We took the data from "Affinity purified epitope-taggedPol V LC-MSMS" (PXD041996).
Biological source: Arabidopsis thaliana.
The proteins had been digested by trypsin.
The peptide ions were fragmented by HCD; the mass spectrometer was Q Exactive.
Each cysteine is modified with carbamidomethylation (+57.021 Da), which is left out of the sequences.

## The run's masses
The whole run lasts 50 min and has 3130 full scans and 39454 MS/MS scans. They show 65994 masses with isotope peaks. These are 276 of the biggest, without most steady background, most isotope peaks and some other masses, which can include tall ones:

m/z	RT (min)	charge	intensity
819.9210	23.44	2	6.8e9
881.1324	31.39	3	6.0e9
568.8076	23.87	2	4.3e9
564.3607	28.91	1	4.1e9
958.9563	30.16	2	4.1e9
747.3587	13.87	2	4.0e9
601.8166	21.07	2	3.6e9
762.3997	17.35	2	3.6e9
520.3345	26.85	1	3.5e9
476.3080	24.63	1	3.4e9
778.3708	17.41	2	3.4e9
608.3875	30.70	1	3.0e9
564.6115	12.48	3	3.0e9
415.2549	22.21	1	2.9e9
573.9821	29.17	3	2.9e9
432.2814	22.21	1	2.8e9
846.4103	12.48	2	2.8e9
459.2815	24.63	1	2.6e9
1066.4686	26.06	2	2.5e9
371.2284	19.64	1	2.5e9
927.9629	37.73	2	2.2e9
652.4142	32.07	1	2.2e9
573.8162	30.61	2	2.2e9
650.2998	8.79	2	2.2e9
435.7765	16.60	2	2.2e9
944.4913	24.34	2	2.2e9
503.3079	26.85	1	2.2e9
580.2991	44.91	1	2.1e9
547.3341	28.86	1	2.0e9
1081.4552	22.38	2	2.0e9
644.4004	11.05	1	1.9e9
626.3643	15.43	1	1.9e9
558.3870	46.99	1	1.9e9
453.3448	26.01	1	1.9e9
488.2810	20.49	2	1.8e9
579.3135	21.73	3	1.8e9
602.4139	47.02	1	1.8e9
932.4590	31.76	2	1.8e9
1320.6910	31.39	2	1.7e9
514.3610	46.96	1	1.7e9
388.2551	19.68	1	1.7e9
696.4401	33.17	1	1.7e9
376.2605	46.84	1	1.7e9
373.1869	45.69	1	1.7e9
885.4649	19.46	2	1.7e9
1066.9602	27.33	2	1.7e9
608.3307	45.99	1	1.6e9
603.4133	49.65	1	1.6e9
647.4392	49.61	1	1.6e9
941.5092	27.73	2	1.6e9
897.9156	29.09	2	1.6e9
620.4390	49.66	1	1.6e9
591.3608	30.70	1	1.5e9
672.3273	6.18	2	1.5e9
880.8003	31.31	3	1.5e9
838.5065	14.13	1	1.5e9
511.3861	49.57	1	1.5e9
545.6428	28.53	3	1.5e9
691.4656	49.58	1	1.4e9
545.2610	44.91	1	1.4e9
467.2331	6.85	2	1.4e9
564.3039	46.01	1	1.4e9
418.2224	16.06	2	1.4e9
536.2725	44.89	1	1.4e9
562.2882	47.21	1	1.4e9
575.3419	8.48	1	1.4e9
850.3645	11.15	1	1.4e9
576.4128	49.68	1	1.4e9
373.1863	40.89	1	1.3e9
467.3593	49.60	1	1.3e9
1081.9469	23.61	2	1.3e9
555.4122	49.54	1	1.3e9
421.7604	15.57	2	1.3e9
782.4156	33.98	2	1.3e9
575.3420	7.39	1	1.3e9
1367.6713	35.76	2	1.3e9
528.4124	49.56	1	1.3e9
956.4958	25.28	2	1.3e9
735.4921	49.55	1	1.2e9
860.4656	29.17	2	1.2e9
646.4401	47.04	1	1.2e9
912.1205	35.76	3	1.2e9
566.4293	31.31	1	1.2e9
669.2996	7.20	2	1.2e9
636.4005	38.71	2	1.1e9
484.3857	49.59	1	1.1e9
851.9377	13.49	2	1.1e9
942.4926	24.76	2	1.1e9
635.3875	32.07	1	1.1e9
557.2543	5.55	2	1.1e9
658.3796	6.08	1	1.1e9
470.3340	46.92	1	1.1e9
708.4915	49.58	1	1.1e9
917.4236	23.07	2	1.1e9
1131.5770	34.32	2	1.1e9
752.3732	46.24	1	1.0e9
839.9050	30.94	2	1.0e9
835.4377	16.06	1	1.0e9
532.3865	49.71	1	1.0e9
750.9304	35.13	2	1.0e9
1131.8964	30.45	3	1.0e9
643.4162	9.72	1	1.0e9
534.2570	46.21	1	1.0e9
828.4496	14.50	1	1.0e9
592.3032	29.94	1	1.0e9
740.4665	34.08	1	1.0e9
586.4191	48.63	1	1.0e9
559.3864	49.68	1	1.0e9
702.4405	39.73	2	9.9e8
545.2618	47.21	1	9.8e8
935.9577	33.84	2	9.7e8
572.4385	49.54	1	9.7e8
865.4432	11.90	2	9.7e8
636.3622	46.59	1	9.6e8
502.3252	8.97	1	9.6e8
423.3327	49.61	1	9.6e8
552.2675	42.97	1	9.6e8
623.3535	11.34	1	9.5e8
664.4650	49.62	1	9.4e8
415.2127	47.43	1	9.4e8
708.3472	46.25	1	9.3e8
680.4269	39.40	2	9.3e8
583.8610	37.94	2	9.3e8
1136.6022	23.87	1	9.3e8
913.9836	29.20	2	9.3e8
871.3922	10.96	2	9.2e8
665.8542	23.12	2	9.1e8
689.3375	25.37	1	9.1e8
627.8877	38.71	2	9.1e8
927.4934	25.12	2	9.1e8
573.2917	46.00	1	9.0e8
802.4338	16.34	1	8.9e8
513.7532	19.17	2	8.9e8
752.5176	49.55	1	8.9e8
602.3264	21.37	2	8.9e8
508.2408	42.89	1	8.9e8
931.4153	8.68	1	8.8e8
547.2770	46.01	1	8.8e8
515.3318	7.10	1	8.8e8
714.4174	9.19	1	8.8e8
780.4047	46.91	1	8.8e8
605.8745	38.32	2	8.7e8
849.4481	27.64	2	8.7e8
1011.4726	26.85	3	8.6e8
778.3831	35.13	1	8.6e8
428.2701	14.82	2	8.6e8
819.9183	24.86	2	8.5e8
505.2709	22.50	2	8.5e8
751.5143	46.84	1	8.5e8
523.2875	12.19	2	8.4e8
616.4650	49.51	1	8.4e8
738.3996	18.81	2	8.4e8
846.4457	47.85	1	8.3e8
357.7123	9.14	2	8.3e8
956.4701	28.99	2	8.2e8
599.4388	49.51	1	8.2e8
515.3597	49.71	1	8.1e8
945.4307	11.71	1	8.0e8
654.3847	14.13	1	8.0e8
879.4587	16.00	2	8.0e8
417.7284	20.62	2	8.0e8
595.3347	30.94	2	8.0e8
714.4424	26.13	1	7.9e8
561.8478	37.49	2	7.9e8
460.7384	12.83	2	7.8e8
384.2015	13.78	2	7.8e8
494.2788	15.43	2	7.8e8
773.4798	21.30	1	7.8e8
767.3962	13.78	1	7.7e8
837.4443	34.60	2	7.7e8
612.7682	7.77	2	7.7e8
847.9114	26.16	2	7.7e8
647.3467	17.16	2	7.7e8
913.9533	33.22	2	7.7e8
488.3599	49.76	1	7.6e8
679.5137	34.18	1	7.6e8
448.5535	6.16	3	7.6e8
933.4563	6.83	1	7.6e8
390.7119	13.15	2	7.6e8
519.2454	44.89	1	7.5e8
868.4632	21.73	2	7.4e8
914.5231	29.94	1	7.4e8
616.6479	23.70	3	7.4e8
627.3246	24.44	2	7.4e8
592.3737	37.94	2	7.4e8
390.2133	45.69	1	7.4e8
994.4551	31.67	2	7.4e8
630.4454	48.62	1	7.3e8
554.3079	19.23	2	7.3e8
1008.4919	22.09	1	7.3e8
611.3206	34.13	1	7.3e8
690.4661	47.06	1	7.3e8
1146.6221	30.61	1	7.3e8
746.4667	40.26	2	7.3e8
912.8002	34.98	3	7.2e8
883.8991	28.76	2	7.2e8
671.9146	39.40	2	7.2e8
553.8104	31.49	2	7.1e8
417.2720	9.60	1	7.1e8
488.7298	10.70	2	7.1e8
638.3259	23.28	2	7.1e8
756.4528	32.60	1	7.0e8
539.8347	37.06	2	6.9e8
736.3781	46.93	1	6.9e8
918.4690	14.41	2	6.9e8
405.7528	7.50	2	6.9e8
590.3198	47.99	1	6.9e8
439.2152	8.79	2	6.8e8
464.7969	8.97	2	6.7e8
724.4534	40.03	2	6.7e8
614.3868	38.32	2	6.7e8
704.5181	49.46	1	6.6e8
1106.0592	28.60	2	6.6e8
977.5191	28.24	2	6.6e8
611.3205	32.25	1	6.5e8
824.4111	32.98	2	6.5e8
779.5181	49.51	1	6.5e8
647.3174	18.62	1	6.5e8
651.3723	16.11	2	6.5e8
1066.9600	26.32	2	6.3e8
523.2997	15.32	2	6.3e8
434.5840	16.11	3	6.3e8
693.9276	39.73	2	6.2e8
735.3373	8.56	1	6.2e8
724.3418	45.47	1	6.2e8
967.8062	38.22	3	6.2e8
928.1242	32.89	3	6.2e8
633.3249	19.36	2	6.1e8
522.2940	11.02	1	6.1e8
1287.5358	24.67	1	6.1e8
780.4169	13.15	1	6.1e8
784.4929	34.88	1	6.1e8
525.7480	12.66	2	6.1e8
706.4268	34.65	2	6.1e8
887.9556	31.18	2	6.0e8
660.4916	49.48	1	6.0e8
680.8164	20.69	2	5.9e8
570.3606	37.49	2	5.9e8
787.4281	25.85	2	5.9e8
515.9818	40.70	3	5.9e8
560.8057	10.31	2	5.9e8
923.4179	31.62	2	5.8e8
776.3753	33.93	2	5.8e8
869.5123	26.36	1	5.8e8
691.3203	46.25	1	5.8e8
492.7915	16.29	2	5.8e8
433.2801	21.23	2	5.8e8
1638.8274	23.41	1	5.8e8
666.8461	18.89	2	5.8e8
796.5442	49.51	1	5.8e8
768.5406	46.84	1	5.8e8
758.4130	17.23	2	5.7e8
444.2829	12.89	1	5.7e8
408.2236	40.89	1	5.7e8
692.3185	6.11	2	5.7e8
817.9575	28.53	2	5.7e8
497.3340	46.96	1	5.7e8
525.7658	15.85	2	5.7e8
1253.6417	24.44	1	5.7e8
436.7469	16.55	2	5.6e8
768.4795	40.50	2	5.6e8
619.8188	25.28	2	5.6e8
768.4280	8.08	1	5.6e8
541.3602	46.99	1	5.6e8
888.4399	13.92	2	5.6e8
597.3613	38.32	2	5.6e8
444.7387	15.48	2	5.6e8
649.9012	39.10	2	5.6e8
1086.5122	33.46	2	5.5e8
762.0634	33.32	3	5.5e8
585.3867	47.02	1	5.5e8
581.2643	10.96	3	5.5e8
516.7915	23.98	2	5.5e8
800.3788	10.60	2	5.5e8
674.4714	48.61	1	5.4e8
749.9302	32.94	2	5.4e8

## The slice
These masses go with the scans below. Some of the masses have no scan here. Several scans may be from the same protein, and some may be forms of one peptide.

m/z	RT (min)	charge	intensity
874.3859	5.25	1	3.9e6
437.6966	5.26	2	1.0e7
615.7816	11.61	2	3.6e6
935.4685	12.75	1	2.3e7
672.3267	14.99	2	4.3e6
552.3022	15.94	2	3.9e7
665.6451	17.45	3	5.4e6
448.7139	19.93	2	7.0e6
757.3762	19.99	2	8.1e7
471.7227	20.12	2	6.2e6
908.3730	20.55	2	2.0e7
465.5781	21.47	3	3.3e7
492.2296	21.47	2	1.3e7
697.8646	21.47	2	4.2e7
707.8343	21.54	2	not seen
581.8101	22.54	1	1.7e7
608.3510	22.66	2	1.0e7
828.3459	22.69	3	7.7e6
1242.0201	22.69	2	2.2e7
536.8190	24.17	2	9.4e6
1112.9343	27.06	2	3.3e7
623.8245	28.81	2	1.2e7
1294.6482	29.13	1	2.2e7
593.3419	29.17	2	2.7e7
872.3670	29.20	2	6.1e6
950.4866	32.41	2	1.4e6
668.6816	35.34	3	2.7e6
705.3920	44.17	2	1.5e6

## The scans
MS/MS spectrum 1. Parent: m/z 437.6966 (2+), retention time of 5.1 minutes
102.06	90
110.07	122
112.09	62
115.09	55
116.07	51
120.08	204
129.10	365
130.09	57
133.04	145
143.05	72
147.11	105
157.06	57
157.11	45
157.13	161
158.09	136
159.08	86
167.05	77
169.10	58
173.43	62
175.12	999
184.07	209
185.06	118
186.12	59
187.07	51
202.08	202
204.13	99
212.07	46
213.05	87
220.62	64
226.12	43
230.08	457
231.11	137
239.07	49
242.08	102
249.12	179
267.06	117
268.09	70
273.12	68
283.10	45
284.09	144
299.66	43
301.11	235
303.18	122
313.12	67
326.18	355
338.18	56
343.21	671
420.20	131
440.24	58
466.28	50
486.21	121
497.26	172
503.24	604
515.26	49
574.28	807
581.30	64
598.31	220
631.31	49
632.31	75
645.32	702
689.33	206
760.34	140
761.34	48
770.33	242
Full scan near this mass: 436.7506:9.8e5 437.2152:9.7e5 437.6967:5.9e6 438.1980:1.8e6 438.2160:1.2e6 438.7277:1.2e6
Ranked matches: {"NDAACPAR": 0.99}
Interpreted peaks: 112.09 R-NH3 immonium, 133.04 C(cam) immonium, 157.11 y1-H2O, 158.09 y1-NH3, 159.08 internal DA-CO, 169.10 internal PA, 175.12 y1, 187.07 internal DA, 202.08 a2, 212.07 b2-H2O, 213.05 b2-NH3, 230.08 b2, 273.12 a3, 283.10 b3-H2O, 284.09 b3-NH3, 301.11 b3, 326.18 y3-NH3, 343.21 y3, 486.21 y4-NH3, 503.24 y4, 574.28 y5, 645.32 y6, 760.34 y7

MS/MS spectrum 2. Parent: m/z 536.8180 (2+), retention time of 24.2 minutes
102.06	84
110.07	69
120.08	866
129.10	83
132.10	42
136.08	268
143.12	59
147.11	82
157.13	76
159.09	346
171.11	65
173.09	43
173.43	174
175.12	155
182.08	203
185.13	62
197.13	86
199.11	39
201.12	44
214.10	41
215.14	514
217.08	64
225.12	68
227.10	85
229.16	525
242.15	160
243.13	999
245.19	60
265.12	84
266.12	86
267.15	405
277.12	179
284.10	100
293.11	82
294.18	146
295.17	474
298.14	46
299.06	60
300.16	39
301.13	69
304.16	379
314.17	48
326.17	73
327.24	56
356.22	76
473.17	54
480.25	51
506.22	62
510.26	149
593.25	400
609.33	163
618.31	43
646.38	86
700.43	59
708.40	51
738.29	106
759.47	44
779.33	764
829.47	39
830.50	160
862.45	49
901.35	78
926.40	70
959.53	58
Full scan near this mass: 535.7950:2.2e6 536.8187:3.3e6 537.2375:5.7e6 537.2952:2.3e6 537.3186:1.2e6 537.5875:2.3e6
Ranked matches: {"IEALGLEVTK": 0.99}
Interpreted peaks: 102.06 E immonium, 129.10 y1-H2O, 147.11 y1, 215.14 a2, 225.12 b2-H2O, 242.15 internal ALG, 243.13 b2, 300.16 internal GLE, 314.17 b3, 646.38 y6, 708.40 b7-H2O, 759.47 y7, 830.50 y8

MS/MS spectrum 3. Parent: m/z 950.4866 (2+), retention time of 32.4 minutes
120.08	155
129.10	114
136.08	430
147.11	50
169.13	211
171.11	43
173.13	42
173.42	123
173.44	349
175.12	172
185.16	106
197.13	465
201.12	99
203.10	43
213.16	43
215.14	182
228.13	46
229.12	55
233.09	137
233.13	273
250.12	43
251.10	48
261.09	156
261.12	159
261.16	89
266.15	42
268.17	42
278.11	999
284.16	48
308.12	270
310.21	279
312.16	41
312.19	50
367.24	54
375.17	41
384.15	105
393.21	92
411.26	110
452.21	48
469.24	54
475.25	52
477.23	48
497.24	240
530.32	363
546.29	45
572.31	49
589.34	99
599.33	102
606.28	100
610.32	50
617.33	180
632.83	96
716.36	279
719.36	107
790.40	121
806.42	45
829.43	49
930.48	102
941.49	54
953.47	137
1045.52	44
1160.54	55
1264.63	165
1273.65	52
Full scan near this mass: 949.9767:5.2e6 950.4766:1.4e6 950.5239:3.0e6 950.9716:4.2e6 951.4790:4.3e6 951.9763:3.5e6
Ranked matches: {"QGTNILLDDTLPTEVDR": 0.90}
Interpreted peaks: 175.12 y1, 384.15 b4-NH3, 497.24 b5-NH3, 610.32 b6-NH3, 716.36 y6, 829.43 y7, 930.48 y8, 941.49 prec-H2O^2, 953.47 b9-NH3, 1045.52 y9, 1160.54 y10, 1264.63 b12-NH3, 1273.65 y11

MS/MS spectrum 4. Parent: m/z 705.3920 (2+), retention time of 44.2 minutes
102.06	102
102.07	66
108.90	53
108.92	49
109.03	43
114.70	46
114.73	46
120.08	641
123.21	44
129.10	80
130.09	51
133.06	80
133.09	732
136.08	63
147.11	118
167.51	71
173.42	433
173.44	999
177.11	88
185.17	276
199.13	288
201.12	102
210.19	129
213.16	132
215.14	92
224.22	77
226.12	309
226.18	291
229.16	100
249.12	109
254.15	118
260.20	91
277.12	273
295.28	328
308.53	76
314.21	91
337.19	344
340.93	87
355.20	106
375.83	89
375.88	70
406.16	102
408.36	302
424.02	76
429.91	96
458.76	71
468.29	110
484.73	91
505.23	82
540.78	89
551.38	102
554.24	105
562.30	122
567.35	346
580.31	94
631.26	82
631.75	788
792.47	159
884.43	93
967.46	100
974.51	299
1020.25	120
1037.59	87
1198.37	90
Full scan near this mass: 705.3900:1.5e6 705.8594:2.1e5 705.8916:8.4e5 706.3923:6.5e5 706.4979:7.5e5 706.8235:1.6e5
Ranked matches: no confident match

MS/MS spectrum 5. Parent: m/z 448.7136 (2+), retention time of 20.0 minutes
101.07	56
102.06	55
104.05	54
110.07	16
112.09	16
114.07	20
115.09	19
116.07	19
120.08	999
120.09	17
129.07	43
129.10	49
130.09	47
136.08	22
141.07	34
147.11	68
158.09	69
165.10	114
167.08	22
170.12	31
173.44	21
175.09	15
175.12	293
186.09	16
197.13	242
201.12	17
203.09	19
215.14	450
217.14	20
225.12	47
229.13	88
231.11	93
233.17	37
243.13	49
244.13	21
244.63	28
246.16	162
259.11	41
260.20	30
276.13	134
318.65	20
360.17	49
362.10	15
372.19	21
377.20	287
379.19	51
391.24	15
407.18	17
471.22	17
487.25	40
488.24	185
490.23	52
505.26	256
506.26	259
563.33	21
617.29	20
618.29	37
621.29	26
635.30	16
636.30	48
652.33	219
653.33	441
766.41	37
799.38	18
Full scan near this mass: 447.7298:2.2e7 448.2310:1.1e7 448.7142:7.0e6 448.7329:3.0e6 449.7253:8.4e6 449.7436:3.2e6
Ranked matches: {"QFDDMLK": 0.80}
Interpreted peaks: 101.07 a1, 104.05 M immonium, 120.08 F immonium, 129.10 y1-H2O, 130.09 y1-NH3, 147.11 y1, 244.63 y4-H2O^2, 259.11 b2-NH3, 260.20 y2, 276.13 b2, 362.10 internal DDM, 391.24 y3, 621.29 y5

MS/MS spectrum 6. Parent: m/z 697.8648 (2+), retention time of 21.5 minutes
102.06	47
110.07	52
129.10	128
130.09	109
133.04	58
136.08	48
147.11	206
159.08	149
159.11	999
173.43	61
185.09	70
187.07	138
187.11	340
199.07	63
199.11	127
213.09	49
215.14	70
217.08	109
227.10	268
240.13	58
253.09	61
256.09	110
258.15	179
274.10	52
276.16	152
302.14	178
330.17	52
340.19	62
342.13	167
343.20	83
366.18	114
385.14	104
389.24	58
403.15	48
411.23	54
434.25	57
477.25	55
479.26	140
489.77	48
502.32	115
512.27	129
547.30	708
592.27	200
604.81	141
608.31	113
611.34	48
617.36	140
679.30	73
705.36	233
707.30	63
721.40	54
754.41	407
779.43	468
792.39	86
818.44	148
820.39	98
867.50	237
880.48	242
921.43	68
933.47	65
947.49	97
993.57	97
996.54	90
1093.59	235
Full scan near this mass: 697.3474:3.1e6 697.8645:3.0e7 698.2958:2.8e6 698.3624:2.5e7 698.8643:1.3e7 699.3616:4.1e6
Ranked matches: {"SVDPEIHDLIEK": 0.99}
Interpreted peaks: 102.06 E immonium, 110.07 H immonium, 129.10 y1-H2O, 130.09 y1-NH3, 147.11 y1, 159.11 a2, 185.09 internal DP-CO, 187.11 b2, 199.11 internal PE-CO, 213.09 internal DP, 227.10 internal PE, 253.09 internal HD, 258.15 y2-H2O, 276.16 y2, 302.14 b3, 340.19 internal PEI, 342.13 internal DPE, 366.18 internal IHD, 389.24 y3, 434.25 y7^2, 479.26 internal IHDL, 489.77 y8-H2O^2, 502.32 y4, 547.30 y9^2, 604.81 y10^2, 617.36 y5, 705.36 internal PEIHDL, 754.41 y6, 867.50 y7, 996.54 y8, 1093.59 y9

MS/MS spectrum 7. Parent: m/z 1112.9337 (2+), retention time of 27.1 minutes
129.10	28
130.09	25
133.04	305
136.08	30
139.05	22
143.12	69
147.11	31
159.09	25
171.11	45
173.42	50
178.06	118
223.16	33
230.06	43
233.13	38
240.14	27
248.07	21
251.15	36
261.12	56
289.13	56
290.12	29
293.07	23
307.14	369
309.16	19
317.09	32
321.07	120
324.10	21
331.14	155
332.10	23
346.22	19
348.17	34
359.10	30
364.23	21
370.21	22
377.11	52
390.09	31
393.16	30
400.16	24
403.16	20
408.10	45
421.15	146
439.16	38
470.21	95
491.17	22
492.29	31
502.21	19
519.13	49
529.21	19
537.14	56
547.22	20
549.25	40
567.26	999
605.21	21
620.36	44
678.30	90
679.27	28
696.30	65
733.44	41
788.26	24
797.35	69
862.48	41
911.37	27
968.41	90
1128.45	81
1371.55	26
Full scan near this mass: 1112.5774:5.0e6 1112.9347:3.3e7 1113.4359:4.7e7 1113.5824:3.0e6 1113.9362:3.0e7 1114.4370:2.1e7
Ranked matches: {"GLCCSEFGWCGNTEPYCK": 0.99}
Interpreted peaks: 129.10 y1-H2O, 130.09 y1-NH3, 133.04 C(cam) immonium, 136.08 Y immonium, 143.12 a2, 147.11 y1, 159.09 W immonium, 171.11 b2, 230.06 internal CS-H2O, 233.13 internal PY-CO, 248.07 internal CS, 261.12 internal PY, 289.13 y2-H2O, 290.12 y2-NH3, 293.07 internal CC-CO, 307.14 y2, 321.07 internal CC, 324.10 internal YC, 331.14 b3, 332.10 internal CGN, 359.10 internal CSE-H2O, 377.11 internal CSE, 390.09 internal CCS-H2O, 408.10 internal CCS, 421.15 internal PYC, 470.21 y3, 491.17 b4, 537.14 internal CCSE, 549.25 y4-H2O, 567.26 y4, 678.30 y5-H2O, 679.27 y5-NH3, 696.30 y5, 797.35 y6, 968.41 y8, 1128.45 y9, 1371.55 y11

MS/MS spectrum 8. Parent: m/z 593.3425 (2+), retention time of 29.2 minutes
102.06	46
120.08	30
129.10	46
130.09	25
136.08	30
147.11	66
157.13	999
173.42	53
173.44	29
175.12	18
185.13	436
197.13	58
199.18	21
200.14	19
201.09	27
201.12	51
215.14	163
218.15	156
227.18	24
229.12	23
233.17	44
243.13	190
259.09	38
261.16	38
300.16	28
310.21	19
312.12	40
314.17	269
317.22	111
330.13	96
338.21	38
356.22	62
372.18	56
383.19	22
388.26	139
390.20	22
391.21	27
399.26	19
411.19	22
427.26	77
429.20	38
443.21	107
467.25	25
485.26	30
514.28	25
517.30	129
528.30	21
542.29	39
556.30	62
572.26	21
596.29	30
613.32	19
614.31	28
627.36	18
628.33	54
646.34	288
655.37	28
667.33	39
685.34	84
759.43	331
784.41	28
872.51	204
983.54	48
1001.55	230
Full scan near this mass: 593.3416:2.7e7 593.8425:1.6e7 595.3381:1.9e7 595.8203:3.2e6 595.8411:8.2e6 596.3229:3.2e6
Ranked matches: {"AIELLEEAVAK": 0.99}
Interpreted peaks: 102.06 E immonium, 129.10 y1-H2O, 130.09 y1-NH3, 147.11 y1, 157.13 a2, 185.13 b2, 199.18 internal LL-CO, 200.14 y2-H2O, 201.09 internal EA, 201.12 y2-NH3, 215.14 internal IE-CO, 218.15 y2, 227.18 internal LL, 243.13 internal IE, 259.09 internal EE, 300.16 internal EAV, 312.12 internal EEA-H2O, 314.17 b3, 317.22 y3, 330.13 internal EEA, 338.21 internal IEL-H2O, 356.22 internal IEL, 372.18 internal LEE, 388.26 y4, 399.26 a4, 427.26 b4, 429.20 internal EEAV, 443.21 internal LEEA, 485.26 internal ELLE, 517.30 y5, 628.33 y6-H2O, 646.34 y6, 759.43 y7, 872.51 y8, 983.54 y9-H2O, 1001.55 y9

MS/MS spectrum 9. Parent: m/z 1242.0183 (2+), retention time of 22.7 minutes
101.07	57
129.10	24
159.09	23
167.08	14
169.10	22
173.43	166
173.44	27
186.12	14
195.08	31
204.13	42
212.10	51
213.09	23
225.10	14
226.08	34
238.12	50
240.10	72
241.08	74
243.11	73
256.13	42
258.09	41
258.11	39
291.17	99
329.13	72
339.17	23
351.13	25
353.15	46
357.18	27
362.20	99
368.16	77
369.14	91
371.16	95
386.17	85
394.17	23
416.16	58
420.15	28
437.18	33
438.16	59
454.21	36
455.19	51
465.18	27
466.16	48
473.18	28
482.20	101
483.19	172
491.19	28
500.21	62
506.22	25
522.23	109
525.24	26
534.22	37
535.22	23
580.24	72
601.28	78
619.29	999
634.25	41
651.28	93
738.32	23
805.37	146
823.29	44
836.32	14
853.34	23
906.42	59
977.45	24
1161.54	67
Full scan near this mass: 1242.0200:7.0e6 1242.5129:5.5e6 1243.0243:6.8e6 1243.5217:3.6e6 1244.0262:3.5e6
Ranked matches: {"QEQNPASDYCEPSATWPCASGK": 0.99}
Interpreted peaks: 101.07 a1, 129.10 y1-H2O, 159.09 W immonium, 169.10 internal PA, 186.12 y2-H2O, 204.13 y2, 212.10 internal NP, 238.12 internal PAS-H2O, 240.10 b2-H2O, 241.08 b2-NH3, 243.11 internal QN, 256.13 internal PAS, 258.09 internal PC, 258.11 b2, 291.17 y3, 329.13 internal PCA, 357.18 internal PSAT, 362.20 y4, 368.16 b3-H2O, 369.14 b3-NH3, 371.16 internal PASD, 386.17 b3, 416.16 internal PCAS, 473.18 internal PCASG, 482.20 b4-H2O, 483.19 b4-NH3, 500.21 b4, 522.23 y5, 534.22 internal PASDY, 580.24 b5-NH3, 601.28 y6-H2O, 619.29 y6, 651.28 b6-NH3, 738.32 b7-NH3, 805.37 y7, 853.34 b8-NH3, 906.42 y8, 977.45 y9, 1161.54 y11

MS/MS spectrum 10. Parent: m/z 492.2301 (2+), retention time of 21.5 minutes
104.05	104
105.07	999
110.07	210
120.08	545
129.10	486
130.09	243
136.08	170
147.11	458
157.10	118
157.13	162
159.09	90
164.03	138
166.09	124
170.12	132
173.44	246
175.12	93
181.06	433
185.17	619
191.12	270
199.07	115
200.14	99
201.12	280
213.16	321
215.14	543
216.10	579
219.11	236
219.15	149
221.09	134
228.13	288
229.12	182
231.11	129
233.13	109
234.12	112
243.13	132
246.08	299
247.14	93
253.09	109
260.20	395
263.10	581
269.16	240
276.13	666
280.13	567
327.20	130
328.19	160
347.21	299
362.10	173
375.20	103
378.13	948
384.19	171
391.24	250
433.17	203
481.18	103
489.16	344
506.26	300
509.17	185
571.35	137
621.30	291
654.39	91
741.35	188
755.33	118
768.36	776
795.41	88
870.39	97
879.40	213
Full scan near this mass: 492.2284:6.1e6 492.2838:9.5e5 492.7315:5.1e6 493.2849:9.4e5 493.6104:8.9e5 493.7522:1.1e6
Ranked matches: {"SQFDDMLK": 0.99}
Interpreted peaks: 104.05 M immonium, 120.08 F immonium, 129.10 y1-H2O, 130.09 y1-NH3, 147.11 y1, 199.07 b2-NH3, 216.10 b2, 260.20 y2, 362.10 internal DDM, 378.13 internal FDD, 391.24 y3, 506.26 y4, 509.17 internal FDDM, 621.30 y5, 768.36 y6, 879.40 y7-NH3

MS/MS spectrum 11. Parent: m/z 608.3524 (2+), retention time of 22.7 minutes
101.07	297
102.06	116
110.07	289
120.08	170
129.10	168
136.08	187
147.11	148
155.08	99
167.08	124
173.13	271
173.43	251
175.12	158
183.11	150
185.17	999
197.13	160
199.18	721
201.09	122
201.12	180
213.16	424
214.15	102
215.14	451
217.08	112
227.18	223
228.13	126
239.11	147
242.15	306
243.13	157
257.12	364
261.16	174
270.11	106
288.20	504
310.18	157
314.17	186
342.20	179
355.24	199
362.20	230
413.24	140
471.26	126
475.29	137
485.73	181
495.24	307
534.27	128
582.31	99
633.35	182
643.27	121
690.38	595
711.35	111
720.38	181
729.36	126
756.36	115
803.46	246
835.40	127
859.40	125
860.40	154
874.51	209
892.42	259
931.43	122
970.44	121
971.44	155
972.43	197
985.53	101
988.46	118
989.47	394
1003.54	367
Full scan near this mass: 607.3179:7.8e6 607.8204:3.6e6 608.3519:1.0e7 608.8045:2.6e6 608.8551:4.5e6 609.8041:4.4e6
Ranked matches: {"VIEALGSALTNK": 0.99}
Interpreted peaks: 102.06 E immonium, 129.10 y1-H2O, 147.11 y1, 185.17 a2, 213.16 b2, 242.15 internal ALG, 261.16 y2, 314.17 internal IEA, 342.20 b3, 362.20 y3, 413.24 b4, 475.29 y4, 633.35 y6, 690.38 y7, 803.46 y8, 985.53 y10-H2O, 1003.54 y10

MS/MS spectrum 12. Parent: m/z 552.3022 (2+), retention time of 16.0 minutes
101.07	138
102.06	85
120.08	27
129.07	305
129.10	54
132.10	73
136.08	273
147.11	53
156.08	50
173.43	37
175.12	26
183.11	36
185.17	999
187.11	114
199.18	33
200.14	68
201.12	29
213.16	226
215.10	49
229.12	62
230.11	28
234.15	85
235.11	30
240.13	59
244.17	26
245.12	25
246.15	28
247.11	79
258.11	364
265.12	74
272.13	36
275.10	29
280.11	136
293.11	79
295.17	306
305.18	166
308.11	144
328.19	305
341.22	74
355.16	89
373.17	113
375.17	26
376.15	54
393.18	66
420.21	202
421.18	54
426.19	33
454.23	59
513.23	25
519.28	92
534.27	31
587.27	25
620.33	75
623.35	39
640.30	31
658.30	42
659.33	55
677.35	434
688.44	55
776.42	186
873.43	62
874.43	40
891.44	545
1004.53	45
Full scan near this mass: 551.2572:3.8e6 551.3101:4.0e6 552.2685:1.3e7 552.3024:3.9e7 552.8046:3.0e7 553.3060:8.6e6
Ranked matches: {"VIDVGTVDASK": 0.99}
Interpreted peaks: 129.10 y1-H2O, 147.11 y1, 183.11 internal TV-H2O, 185.17 a2, 187.11 internal DV-CO, 201.12 internal TV, 213.16 b2, 215.10 internal DV, 229.12 internal ID, 234.15 y2, 272.13 internal DVG, 305.18 y3, 328.19 b3, 373.17 internal DVGT, 420.21 y4, 519.28 y5, 620.33 y6, 659.33 y7-H2O, 677.35 y7, 776.42 y8, 873.43 y9-H2O, 891.44 y9, 1004.53 y10

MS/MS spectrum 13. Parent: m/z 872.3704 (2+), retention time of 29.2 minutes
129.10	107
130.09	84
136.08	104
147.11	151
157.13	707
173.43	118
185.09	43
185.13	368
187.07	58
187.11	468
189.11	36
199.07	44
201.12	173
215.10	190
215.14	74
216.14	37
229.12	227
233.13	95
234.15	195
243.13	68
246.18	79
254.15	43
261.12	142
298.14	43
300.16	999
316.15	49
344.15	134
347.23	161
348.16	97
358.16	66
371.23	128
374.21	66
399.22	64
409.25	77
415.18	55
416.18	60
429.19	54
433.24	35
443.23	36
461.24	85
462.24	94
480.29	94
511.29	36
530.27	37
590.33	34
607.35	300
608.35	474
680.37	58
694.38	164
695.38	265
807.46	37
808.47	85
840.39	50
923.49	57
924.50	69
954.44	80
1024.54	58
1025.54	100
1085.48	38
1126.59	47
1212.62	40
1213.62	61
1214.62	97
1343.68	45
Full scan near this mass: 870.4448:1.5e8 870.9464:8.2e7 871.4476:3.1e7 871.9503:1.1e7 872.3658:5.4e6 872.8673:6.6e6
Ranked matches: {"ADLEDDMNCAEAYVK": 0.99}
Interpreted peaks: 129.10 y1-H2O, 130.09 y1-NH3, 136.08 Y immonium, 147.11 y1, 187.07 b2, 246.18 y2, 300.16 b3, 358.16 internal DLE, 409.25 y3, 429.19 b4, 480.29 y4, 680.37 y6, 840.39 y7, 954.44 y8, 1085.48 y9

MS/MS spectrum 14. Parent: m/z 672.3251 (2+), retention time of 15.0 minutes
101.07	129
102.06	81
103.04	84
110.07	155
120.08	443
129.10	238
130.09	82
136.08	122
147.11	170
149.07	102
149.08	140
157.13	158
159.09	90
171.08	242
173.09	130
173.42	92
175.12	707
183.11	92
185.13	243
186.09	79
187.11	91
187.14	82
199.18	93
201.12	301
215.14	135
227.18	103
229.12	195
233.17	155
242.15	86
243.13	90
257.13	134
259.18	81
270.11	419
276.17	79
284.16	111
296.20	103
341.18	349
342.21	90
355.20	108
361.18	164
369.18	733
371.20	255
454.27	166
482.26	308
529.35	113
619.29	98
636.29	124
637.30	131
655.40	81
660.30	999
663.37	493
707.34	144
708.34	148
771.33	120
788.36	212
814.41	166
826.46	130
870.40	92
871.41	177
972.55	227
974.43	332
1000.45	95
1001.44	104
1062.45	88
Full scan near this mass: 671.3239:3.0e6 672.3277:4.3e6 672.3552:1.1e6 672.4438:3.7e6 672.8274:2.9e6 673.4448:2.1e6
Ranked matches: {"IAGQWQPSDADR": 0.99}
Interpreted peaks: 101.07 Q immonium, 157.13 a2, 159.09 W immonium, 175.12 y1, 185.13 b2, 242.15 b3, 257.13 internal AGQ, 361.18 y3, 660.30 y6, 771.33 y7-NH3, 788.36 y7, 974.43 y8

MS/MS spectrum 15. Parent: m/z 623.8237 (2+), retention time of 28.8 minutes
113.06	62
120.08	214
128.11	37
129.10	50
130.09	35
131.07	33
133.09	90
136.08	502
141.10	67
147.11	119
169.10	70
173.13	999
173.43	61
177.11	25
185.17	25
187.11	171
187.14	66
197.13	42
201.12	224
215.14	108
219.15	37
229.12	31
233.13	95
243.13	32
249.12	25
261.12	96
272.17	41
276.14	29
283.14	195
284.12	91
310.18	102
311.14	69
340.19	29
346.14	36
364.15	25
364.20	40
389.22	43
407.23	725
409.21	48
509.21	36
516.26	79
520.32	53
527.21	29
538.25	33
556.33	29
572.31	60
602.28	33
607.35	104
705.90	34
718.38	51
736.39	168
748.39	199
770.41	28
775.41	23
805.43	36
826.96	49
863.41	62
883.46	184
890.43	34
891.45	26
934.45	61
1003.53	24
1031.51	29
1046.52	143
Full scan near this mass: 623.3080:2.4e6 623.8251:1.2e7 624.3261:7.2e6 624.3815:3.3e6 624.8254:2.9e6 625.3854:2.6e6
Ranked matches: {"SIYFESLPYK": 0.99}
Interpreted peaks: 120.08 F immonium, 129.10 y1-H2O, 130.09 y1-NH3, 136.08 Y immonium, 147.11 y1, 173.13 a2, 201.12 b2, 233.13 internal PY-CO, 261.12 internal PY, 283.14 internal YF-CO, 310.18 y2, 311.14 internal YF, 346.14 internal FES-H2O, 364.15 internal FES, 389.22 y3-H2O, 407.23 y3, 520.32 y4, 527.21 internal YFES, 607.35 y5, 718.38 y6-H2O, 736.39 y6, 883.46 y7, 1046.52 y8

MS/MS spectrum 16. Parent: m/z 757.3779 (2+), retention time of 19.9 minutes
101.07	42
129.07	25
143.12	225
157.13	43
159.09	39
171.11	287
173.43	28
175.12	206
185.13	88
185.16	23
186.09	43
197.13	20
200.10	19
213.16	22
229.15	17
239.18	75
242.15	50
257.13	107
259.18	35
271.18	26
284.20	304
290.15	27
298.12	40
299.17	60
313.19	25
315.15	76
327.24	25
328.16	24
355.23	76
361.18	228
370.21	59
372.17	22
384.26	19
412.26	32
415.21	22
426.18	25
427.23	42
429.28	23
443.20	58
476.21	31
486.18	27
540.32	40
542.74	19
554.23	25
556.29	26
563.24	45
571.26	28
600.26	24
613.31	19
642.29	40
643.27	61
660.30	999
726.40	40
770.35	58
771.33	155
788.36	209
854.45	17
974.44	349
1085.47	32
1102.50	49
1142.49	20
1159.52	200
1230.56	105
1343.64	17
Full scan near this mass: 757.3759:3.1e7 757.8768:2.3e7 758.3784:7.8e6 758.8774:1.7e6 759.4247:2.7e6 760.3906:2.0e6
Relative to scan 14, this peptide measures about 170.11 Da heavier. Shared peaks include that scan's y1, y3, y6, y7 and y8. Moved by the same mass: that scan's b2 to 355.23 (b4 here), b3 to 412.26 (b5 here).
Ranked matches: {"AVIAGQWQPSDADR": 0.99}
Interpreted peaks: 101.07 Q immonium, 129.07 internal AG, 143.12 a2, 157.13 internal IA-CO, 159.09 W immonium, 171.11 b2, 175.12 y1, 185.13 internal IA, 185.16 internal VI-CO, 186.09 internal GQ, 213.16 internal VI, 242.15 internal IAG, 257.13 internal AGQ, 284.20 b3, 290.15 y2, 315.15 internal QW, 327.24 a4, 355.23 b4, 361.18 y3, 370.21 internal IAGQ, 372.17 internal GQW, 384.26 a5, 412.26 b5, 443.20 internal QWQ, 476.21 y4, 486.18 internal PSDAD, 540.32 b6, 542.74 y9-H2O^2, 563.24 y5, 571.26 y10-H2O^2, 642.29 y6-H2O, 643.27 y6-NH3, 660.30 y6, 726.40 b7, 770.35 y7-H2O, 771.33 y7-NH3, 788.36 y7, 854.45 b8, 974.44 y8, 1085.47 y9-NH3, 1102.50 y9, 1142.49 y10-NH3, 1159.52 y10, 1230.56 y11, 1343.64 y12

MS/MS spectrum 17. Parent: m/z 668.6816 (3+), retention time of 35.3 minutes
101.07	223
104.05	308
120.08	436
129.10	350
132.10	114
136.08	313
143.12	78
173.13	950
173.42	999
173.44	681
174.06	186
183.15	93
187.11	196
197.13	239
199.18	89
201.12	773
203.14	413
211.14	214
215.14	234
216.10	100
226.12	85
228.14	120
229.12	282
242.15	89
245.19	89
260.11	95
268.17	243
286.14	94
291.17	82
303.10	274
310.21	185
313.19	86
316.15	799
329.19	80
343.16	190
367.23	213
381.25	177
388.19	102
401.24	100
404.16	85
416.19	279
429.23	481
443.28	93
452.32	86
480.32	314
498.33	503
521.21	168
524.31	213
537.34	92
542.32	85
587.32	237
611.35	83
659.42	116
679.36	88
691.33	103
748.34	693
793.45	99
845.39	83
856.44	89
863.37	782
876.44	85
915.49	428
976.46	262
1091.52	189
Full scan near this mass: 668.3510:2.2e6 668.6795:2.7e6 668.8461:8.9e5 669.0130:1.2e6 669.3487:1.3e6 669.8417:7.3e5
Ranked matches: {"LPGYGVITNIIN[+0.9840]GGLECGR": 0.75}
Interpreted peaks: 136.08 Y immonium, 183.15 a2, 211.14 b2, 228.14 internal GGL, 268.17 b3, 286.14 internal IN[+0.9840]G, 343.16 internal IN[+0.9840]GG, 521.21 y4, 587.32 b6, 691.33 y6, 748.34 y7, 863.37 y8, 915.49 b9, 976.46 y9

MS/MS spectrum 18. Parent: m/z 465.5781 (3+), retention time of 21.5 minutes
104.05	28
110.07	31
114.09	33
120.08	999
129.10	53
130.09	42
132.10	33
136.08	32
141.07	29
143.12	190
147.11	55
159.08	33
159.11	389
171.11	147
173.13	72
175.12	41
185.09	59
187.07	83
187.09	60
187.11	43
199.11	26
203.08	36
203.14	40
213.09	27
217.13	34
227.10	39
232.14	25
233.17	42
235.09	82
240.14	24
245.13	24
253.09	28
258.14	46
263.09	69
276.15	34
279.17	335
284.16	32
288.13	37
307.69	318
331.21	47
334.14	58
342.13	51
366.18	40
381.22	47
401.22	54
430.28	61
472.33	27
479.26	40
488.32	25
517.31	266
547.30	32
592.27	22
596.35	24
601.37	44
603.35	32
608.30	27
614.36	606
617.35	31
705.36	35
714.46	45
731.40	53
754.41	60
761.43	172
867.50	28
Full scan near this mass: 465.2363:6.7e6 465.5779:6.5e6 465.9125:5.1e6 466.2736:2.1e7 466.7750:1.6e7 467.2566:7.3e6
Same neutral mass as scan 6, at another charge and at about the same time. Shared peaks include scan 6's b2, y1, y2, y5, y6, y7 and y9^2.
Ranked matches: {"SVDPEIHDLIEK": 0.90}
Interpreted peaks: 110.07 H immonium, 129.10 y1-H2O, 130.09 y1-NH3, 147.11 y1, 159.11 a2, 187.11 b2, 258.14 y2-H2O, 276.15 y2, 547.30 y9^2, 617.35 y5, 754.41 y6, 867.50 y7

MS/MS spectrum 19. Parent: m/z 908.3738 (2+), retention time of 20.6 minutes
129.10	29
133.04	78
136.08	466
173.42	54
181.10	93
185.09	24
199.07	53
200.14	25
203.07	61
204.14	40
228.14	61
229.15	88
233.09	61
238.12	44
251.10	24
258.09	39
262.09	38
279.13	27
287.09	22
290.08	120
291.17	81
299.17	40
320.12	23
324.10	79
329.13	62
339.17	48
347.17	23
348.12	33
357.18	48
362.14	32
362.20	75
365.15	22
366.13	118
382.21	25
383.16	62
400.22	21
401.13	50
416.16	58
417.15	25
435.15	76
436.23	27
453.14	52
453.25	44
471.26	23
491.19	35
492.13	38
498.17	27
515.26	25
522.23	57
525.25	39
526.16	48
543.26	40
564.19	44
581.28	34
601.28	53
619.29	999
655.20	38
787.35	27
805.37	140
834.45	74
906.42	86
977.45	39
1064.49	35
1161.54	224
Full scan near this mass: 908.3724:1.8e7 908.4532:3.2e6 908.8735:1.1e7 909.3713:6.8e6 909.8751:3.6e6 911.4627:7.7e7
Compared with scan 9, the neutral mass is about 667.29 Da lighter. Shared peaks include scan 9's y3, y4, y5, y6, y7, y8, y9 and y11.
Ranked matches: {"SDYCEPSATWPCASGK": 0.99}
Interpreted peaks: 129.10 y1-H2O, 133.04 C(cam) immonium, 136.08 Y immonium, 185.09 internal PS, 203.07 b2, 204.14 y2, 258.09 internal PC, 262.09 internal CE-CO, 290.08 internal CE, 291.17 y3, 324.10 internal YC, 329.13 internal PCA, 348.12 b3-H2O, 357.18 internal PSAT, 362.20 y4, 366.13 b3, 416.16 internal PCAS, 453.14 internal YCE, 498.17 a4, 522.23 y5, 526.16 b4, 543.26 internal PSATW, 581.28 y11^2, 601.28 y6-H2O, 619.29 y6, 655.20 b5, 787.35 y7-H2O, 805.37 y7, 906.42 y8, 977.45 y9, 1064.49 y10, 1161.54 y11

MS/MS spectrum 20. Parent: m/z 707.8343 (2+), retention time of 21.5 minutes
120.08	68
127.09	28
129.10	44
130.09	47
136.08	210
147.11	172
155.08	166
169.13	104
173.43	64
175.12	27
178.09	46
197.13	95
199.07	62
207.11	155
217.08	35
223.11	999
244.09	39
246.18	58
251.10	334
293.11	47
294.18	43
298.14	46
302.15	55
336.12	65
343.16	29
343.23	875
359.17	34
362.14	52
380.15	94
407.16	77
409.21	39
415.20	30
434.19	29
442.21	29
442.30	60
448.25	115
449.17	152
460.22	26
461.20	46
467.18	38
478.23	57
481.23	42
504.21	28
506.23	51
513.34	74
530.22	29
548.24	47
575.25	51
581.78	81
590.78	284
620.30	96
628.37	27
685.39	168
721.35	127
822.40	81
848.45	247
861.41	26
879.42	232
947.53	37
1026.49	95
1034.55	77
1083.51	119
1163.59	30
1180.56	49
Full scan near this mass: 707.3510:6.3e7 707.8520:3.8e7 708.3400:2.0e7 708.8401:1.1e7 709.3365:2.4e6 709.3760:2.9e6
Ranked matches: {"SFPGFGTTGDTATR": 0.99}
Interpreted peaks: 120.08 F immonium, 175.12 y1, 207.11 a2, 302.15 internal FPG, 359.17 internal PGFG, 448.25 y4, 460.22 internal PGFGT, 581.78 y12-H2O^2, 590.78 y12^2, 620.30 y6, 721.35 y7, 822.40 y8, 861.41 y9-H2O, 879.42 y9, 1026.49 y10, 1083.51 y11, 1180.56 y12
Probably co-isolated: SYESVYGDAVPVK, 2+, precursor 707.35. Ions: 147.11 y1, 246.18 y2, 251.10 b2, 343.23 y3, 380.15 b3, 442.30 y4, 467.18 b4, 513.34 y5, 628.37 y6, 685.39 y7, 848.45 y8, 947.53 y9, 1034.55 y10, 1163.59 y11

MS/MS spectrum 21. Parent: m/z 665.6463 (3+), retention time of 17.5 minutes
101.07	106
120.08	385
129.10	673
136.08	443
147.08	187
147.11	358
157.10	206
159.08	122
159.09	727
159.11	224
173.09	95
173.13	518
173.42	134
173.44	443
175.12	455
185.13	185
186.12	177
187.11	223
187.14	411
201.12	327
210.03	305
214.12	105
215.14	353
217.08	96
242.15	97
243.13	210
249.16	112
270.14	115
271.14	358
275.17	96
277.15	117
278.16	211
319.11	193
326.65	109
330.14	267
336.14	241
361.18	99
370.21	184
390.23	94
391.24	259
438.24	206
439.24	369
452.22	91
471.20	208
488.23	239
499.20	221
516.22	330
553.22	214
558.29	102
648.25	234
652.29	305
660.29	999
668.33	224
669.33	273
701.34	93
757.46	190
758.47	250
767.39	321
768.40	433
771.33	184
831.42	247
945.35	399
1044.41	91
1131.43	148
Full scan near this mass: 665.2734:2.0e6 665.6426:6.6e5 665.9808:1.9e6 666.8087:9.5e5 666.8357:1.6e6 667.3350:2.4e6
Relative to scan 16, this peptide measures about 481.18 Da heavier. Shared peaks include that scan's y1, y3 and y6. Moved by the same mass: scan 16's b2 to 652.29 (b6 here).
Ranked matches: {"PSCHAVIAGQWQPSDADR": 0.65}
Interpreted peaks: 101.07 Q immonium, 157.10 a2, 159.09 W immonium, 175.12 y1, 242.15 internal IAG, 326.65 b6^2, 361.18 y3, 370.21 internal IAGQ, 553.22 b5, 652.29 b6, 660.29 y6, 668.33 b12^2, 771.33 y7-NH3

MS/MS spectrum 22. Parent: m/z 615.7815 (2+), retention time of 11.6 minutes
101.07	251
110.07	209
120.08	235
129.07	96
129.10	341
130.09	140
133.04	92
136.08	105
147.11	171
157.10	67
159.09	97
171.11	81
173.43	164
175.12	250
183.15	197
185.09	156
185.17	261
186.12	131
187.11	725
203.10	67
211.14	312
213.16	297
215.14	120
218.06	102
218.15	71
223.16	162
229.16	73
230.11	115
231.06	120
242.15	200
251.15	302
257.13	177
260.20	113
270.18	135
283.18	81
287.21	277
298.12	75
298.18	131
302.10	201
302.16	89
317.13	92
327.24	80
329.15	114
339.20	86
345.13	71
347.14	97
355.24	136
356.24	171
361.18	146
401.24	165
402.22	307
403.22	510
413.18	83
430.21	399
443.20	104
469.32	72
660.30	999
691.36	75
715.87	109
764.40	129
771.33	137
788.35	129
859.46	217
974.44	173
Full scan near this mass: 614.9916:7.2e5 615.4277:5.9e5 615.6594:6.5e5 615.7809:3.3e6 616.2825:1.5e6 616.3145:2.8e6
Relative to scan 14, the neutral mass is about 113.09 Da lighter. The peaks in common include scan 14's y1, y3, y6, y7 and y8. Moved by the same mass: scan 14's b3 to 129.07 (b2 here).
Ranked matches: {"AGQWQPSDADR": 0.99}
Interpreted peaks: 101.07 a2, 129.07 b2, 159.09 W immonium, 175.12 y1, 257.13 b3, 302.10 internal DAD, 361.18 y3, 443.20 b4, 660.30 y6, 771.33 y7-NH3, 788.35 y7, 974.44 y8

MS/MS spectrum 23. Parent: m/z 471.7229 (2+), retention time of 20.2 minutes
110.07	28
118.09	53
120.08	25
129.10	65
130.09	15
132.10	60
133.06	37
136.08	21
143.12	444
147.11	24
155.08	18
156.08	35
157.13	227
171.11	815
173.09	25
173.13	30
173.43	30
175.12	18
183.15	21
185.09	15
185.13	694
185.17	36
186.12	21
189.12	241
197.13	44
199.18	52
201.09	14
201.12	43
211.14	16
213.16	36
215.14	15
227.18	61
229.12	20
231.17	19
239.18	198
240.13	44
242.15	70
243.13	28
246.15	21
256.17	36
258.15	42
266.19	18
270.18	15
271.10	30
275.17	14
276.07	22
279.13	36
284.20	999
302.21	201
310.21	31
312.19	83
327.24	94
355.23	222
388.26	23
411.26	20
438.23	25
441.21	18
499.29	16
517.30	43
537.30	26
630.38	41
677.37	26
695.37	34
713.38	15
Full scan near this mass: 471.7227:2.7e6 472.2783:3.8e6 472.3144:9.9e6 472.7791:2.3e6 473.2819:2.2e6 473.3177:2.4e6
Ranked matches: {"DCLLAVDH": 0.30}
Interpreted peaks: 110.07 H immonium, 156.08 y1, 271.10 y2, 276.07 b2, 441.21 y4

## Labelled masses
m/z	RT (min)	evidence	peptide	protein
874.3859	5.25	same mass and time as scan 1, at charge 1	NDAACPAR	CHI-B
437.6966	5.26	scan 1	NDAACPAR	CHI-B
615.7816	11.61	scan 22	AGQWQPSDADR	CHI-B
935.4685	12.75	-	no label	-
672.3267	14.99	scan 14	IAGQWQPSDADR	CHI-B
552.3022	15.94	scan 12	VIDVGTVDASK	SYNC1
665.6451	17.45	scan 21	PSCHAVIAGQWQPSDADR (uncertain)	CHI-B, if the peptide is right
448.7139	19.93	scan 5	QFDDMLK (uncertain)	CHI-B, if the peptide is right
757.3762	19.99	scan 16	AVIAGQWQPSDADR	CHI-B
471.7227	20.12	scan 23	DCLLAVDH (only a guess)	AARE, if the peptide is right
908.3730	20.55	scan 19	SDYCEPSATWPCASGK	CHI-B
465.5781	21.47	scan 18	SVDPEIHDLIEK	SHM4
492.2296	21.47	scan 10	SQFDDMLK	CHI-B
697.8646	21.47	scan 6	SVDPEIHDLIEK	SHM4
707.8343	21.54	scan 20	SFPGFGTTGDTATR	CHI-B
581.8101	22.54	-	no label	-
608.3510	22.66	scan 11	VIEALGSALTNK	SHM4
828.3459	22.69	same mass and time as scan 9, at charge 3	QEQNPASDYCEPSATWPCASGK	CHI-B
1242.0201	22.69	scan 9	QEQNPASDYCEPSATWPCASGK	CHI-B
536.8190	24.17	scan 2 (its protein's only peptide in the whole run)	IEALGLEVTK	Ecotropic viral integration site protein (A0A178VTQ0) (rests on one peptide)
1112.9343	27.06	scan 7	GLCCSEFGWCGNTEPYCK	CHI-B
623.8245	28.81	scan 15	SIYFESLPYK	SHM4
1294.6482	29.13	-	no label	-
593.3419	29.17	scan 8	AIELLEEAVAK	SYNC1
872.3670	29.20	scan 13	ADLEDDMNCAEAYVK	SYNC1
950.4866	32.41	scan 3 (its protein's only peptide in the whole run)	QGTNILLDDTLPTEVDR	GFL (rests on one peptide)
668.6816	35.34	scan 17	LPGYGVITNIIN[+0.9840]GGLECGR (uncertain)	CHI-B, if the peptide is right
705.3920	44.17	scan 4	no label	-

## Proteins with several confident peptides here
- Scans 1, 7, 9, 10, 14, 16, 19, 20 and 22: 9 peptides of Basic endochitinase B (CHI-B, P19171). These scans cover residues 48-65, 93-100, 103-110, 124-137, 172-193 and 254-267 of its 335 residues. Scans 5, 17 and 21 may belong here too.
- Scans 6, 11, 15 and 18: 3 peptides of Serine hydroxymethyltransferase 4 (SHM4, O23254). These scans cover residues 14-25, 47-58 and 151-160 of its 471 residues.
- Scans 8, 12 and 13: 3 peptides of Asparagine--tRNA ligase, cytoplasmic 1 (SYNC1, Q9SW96). These scans cover residues 131-141, 360-374 and 419-429 of its 572 residues.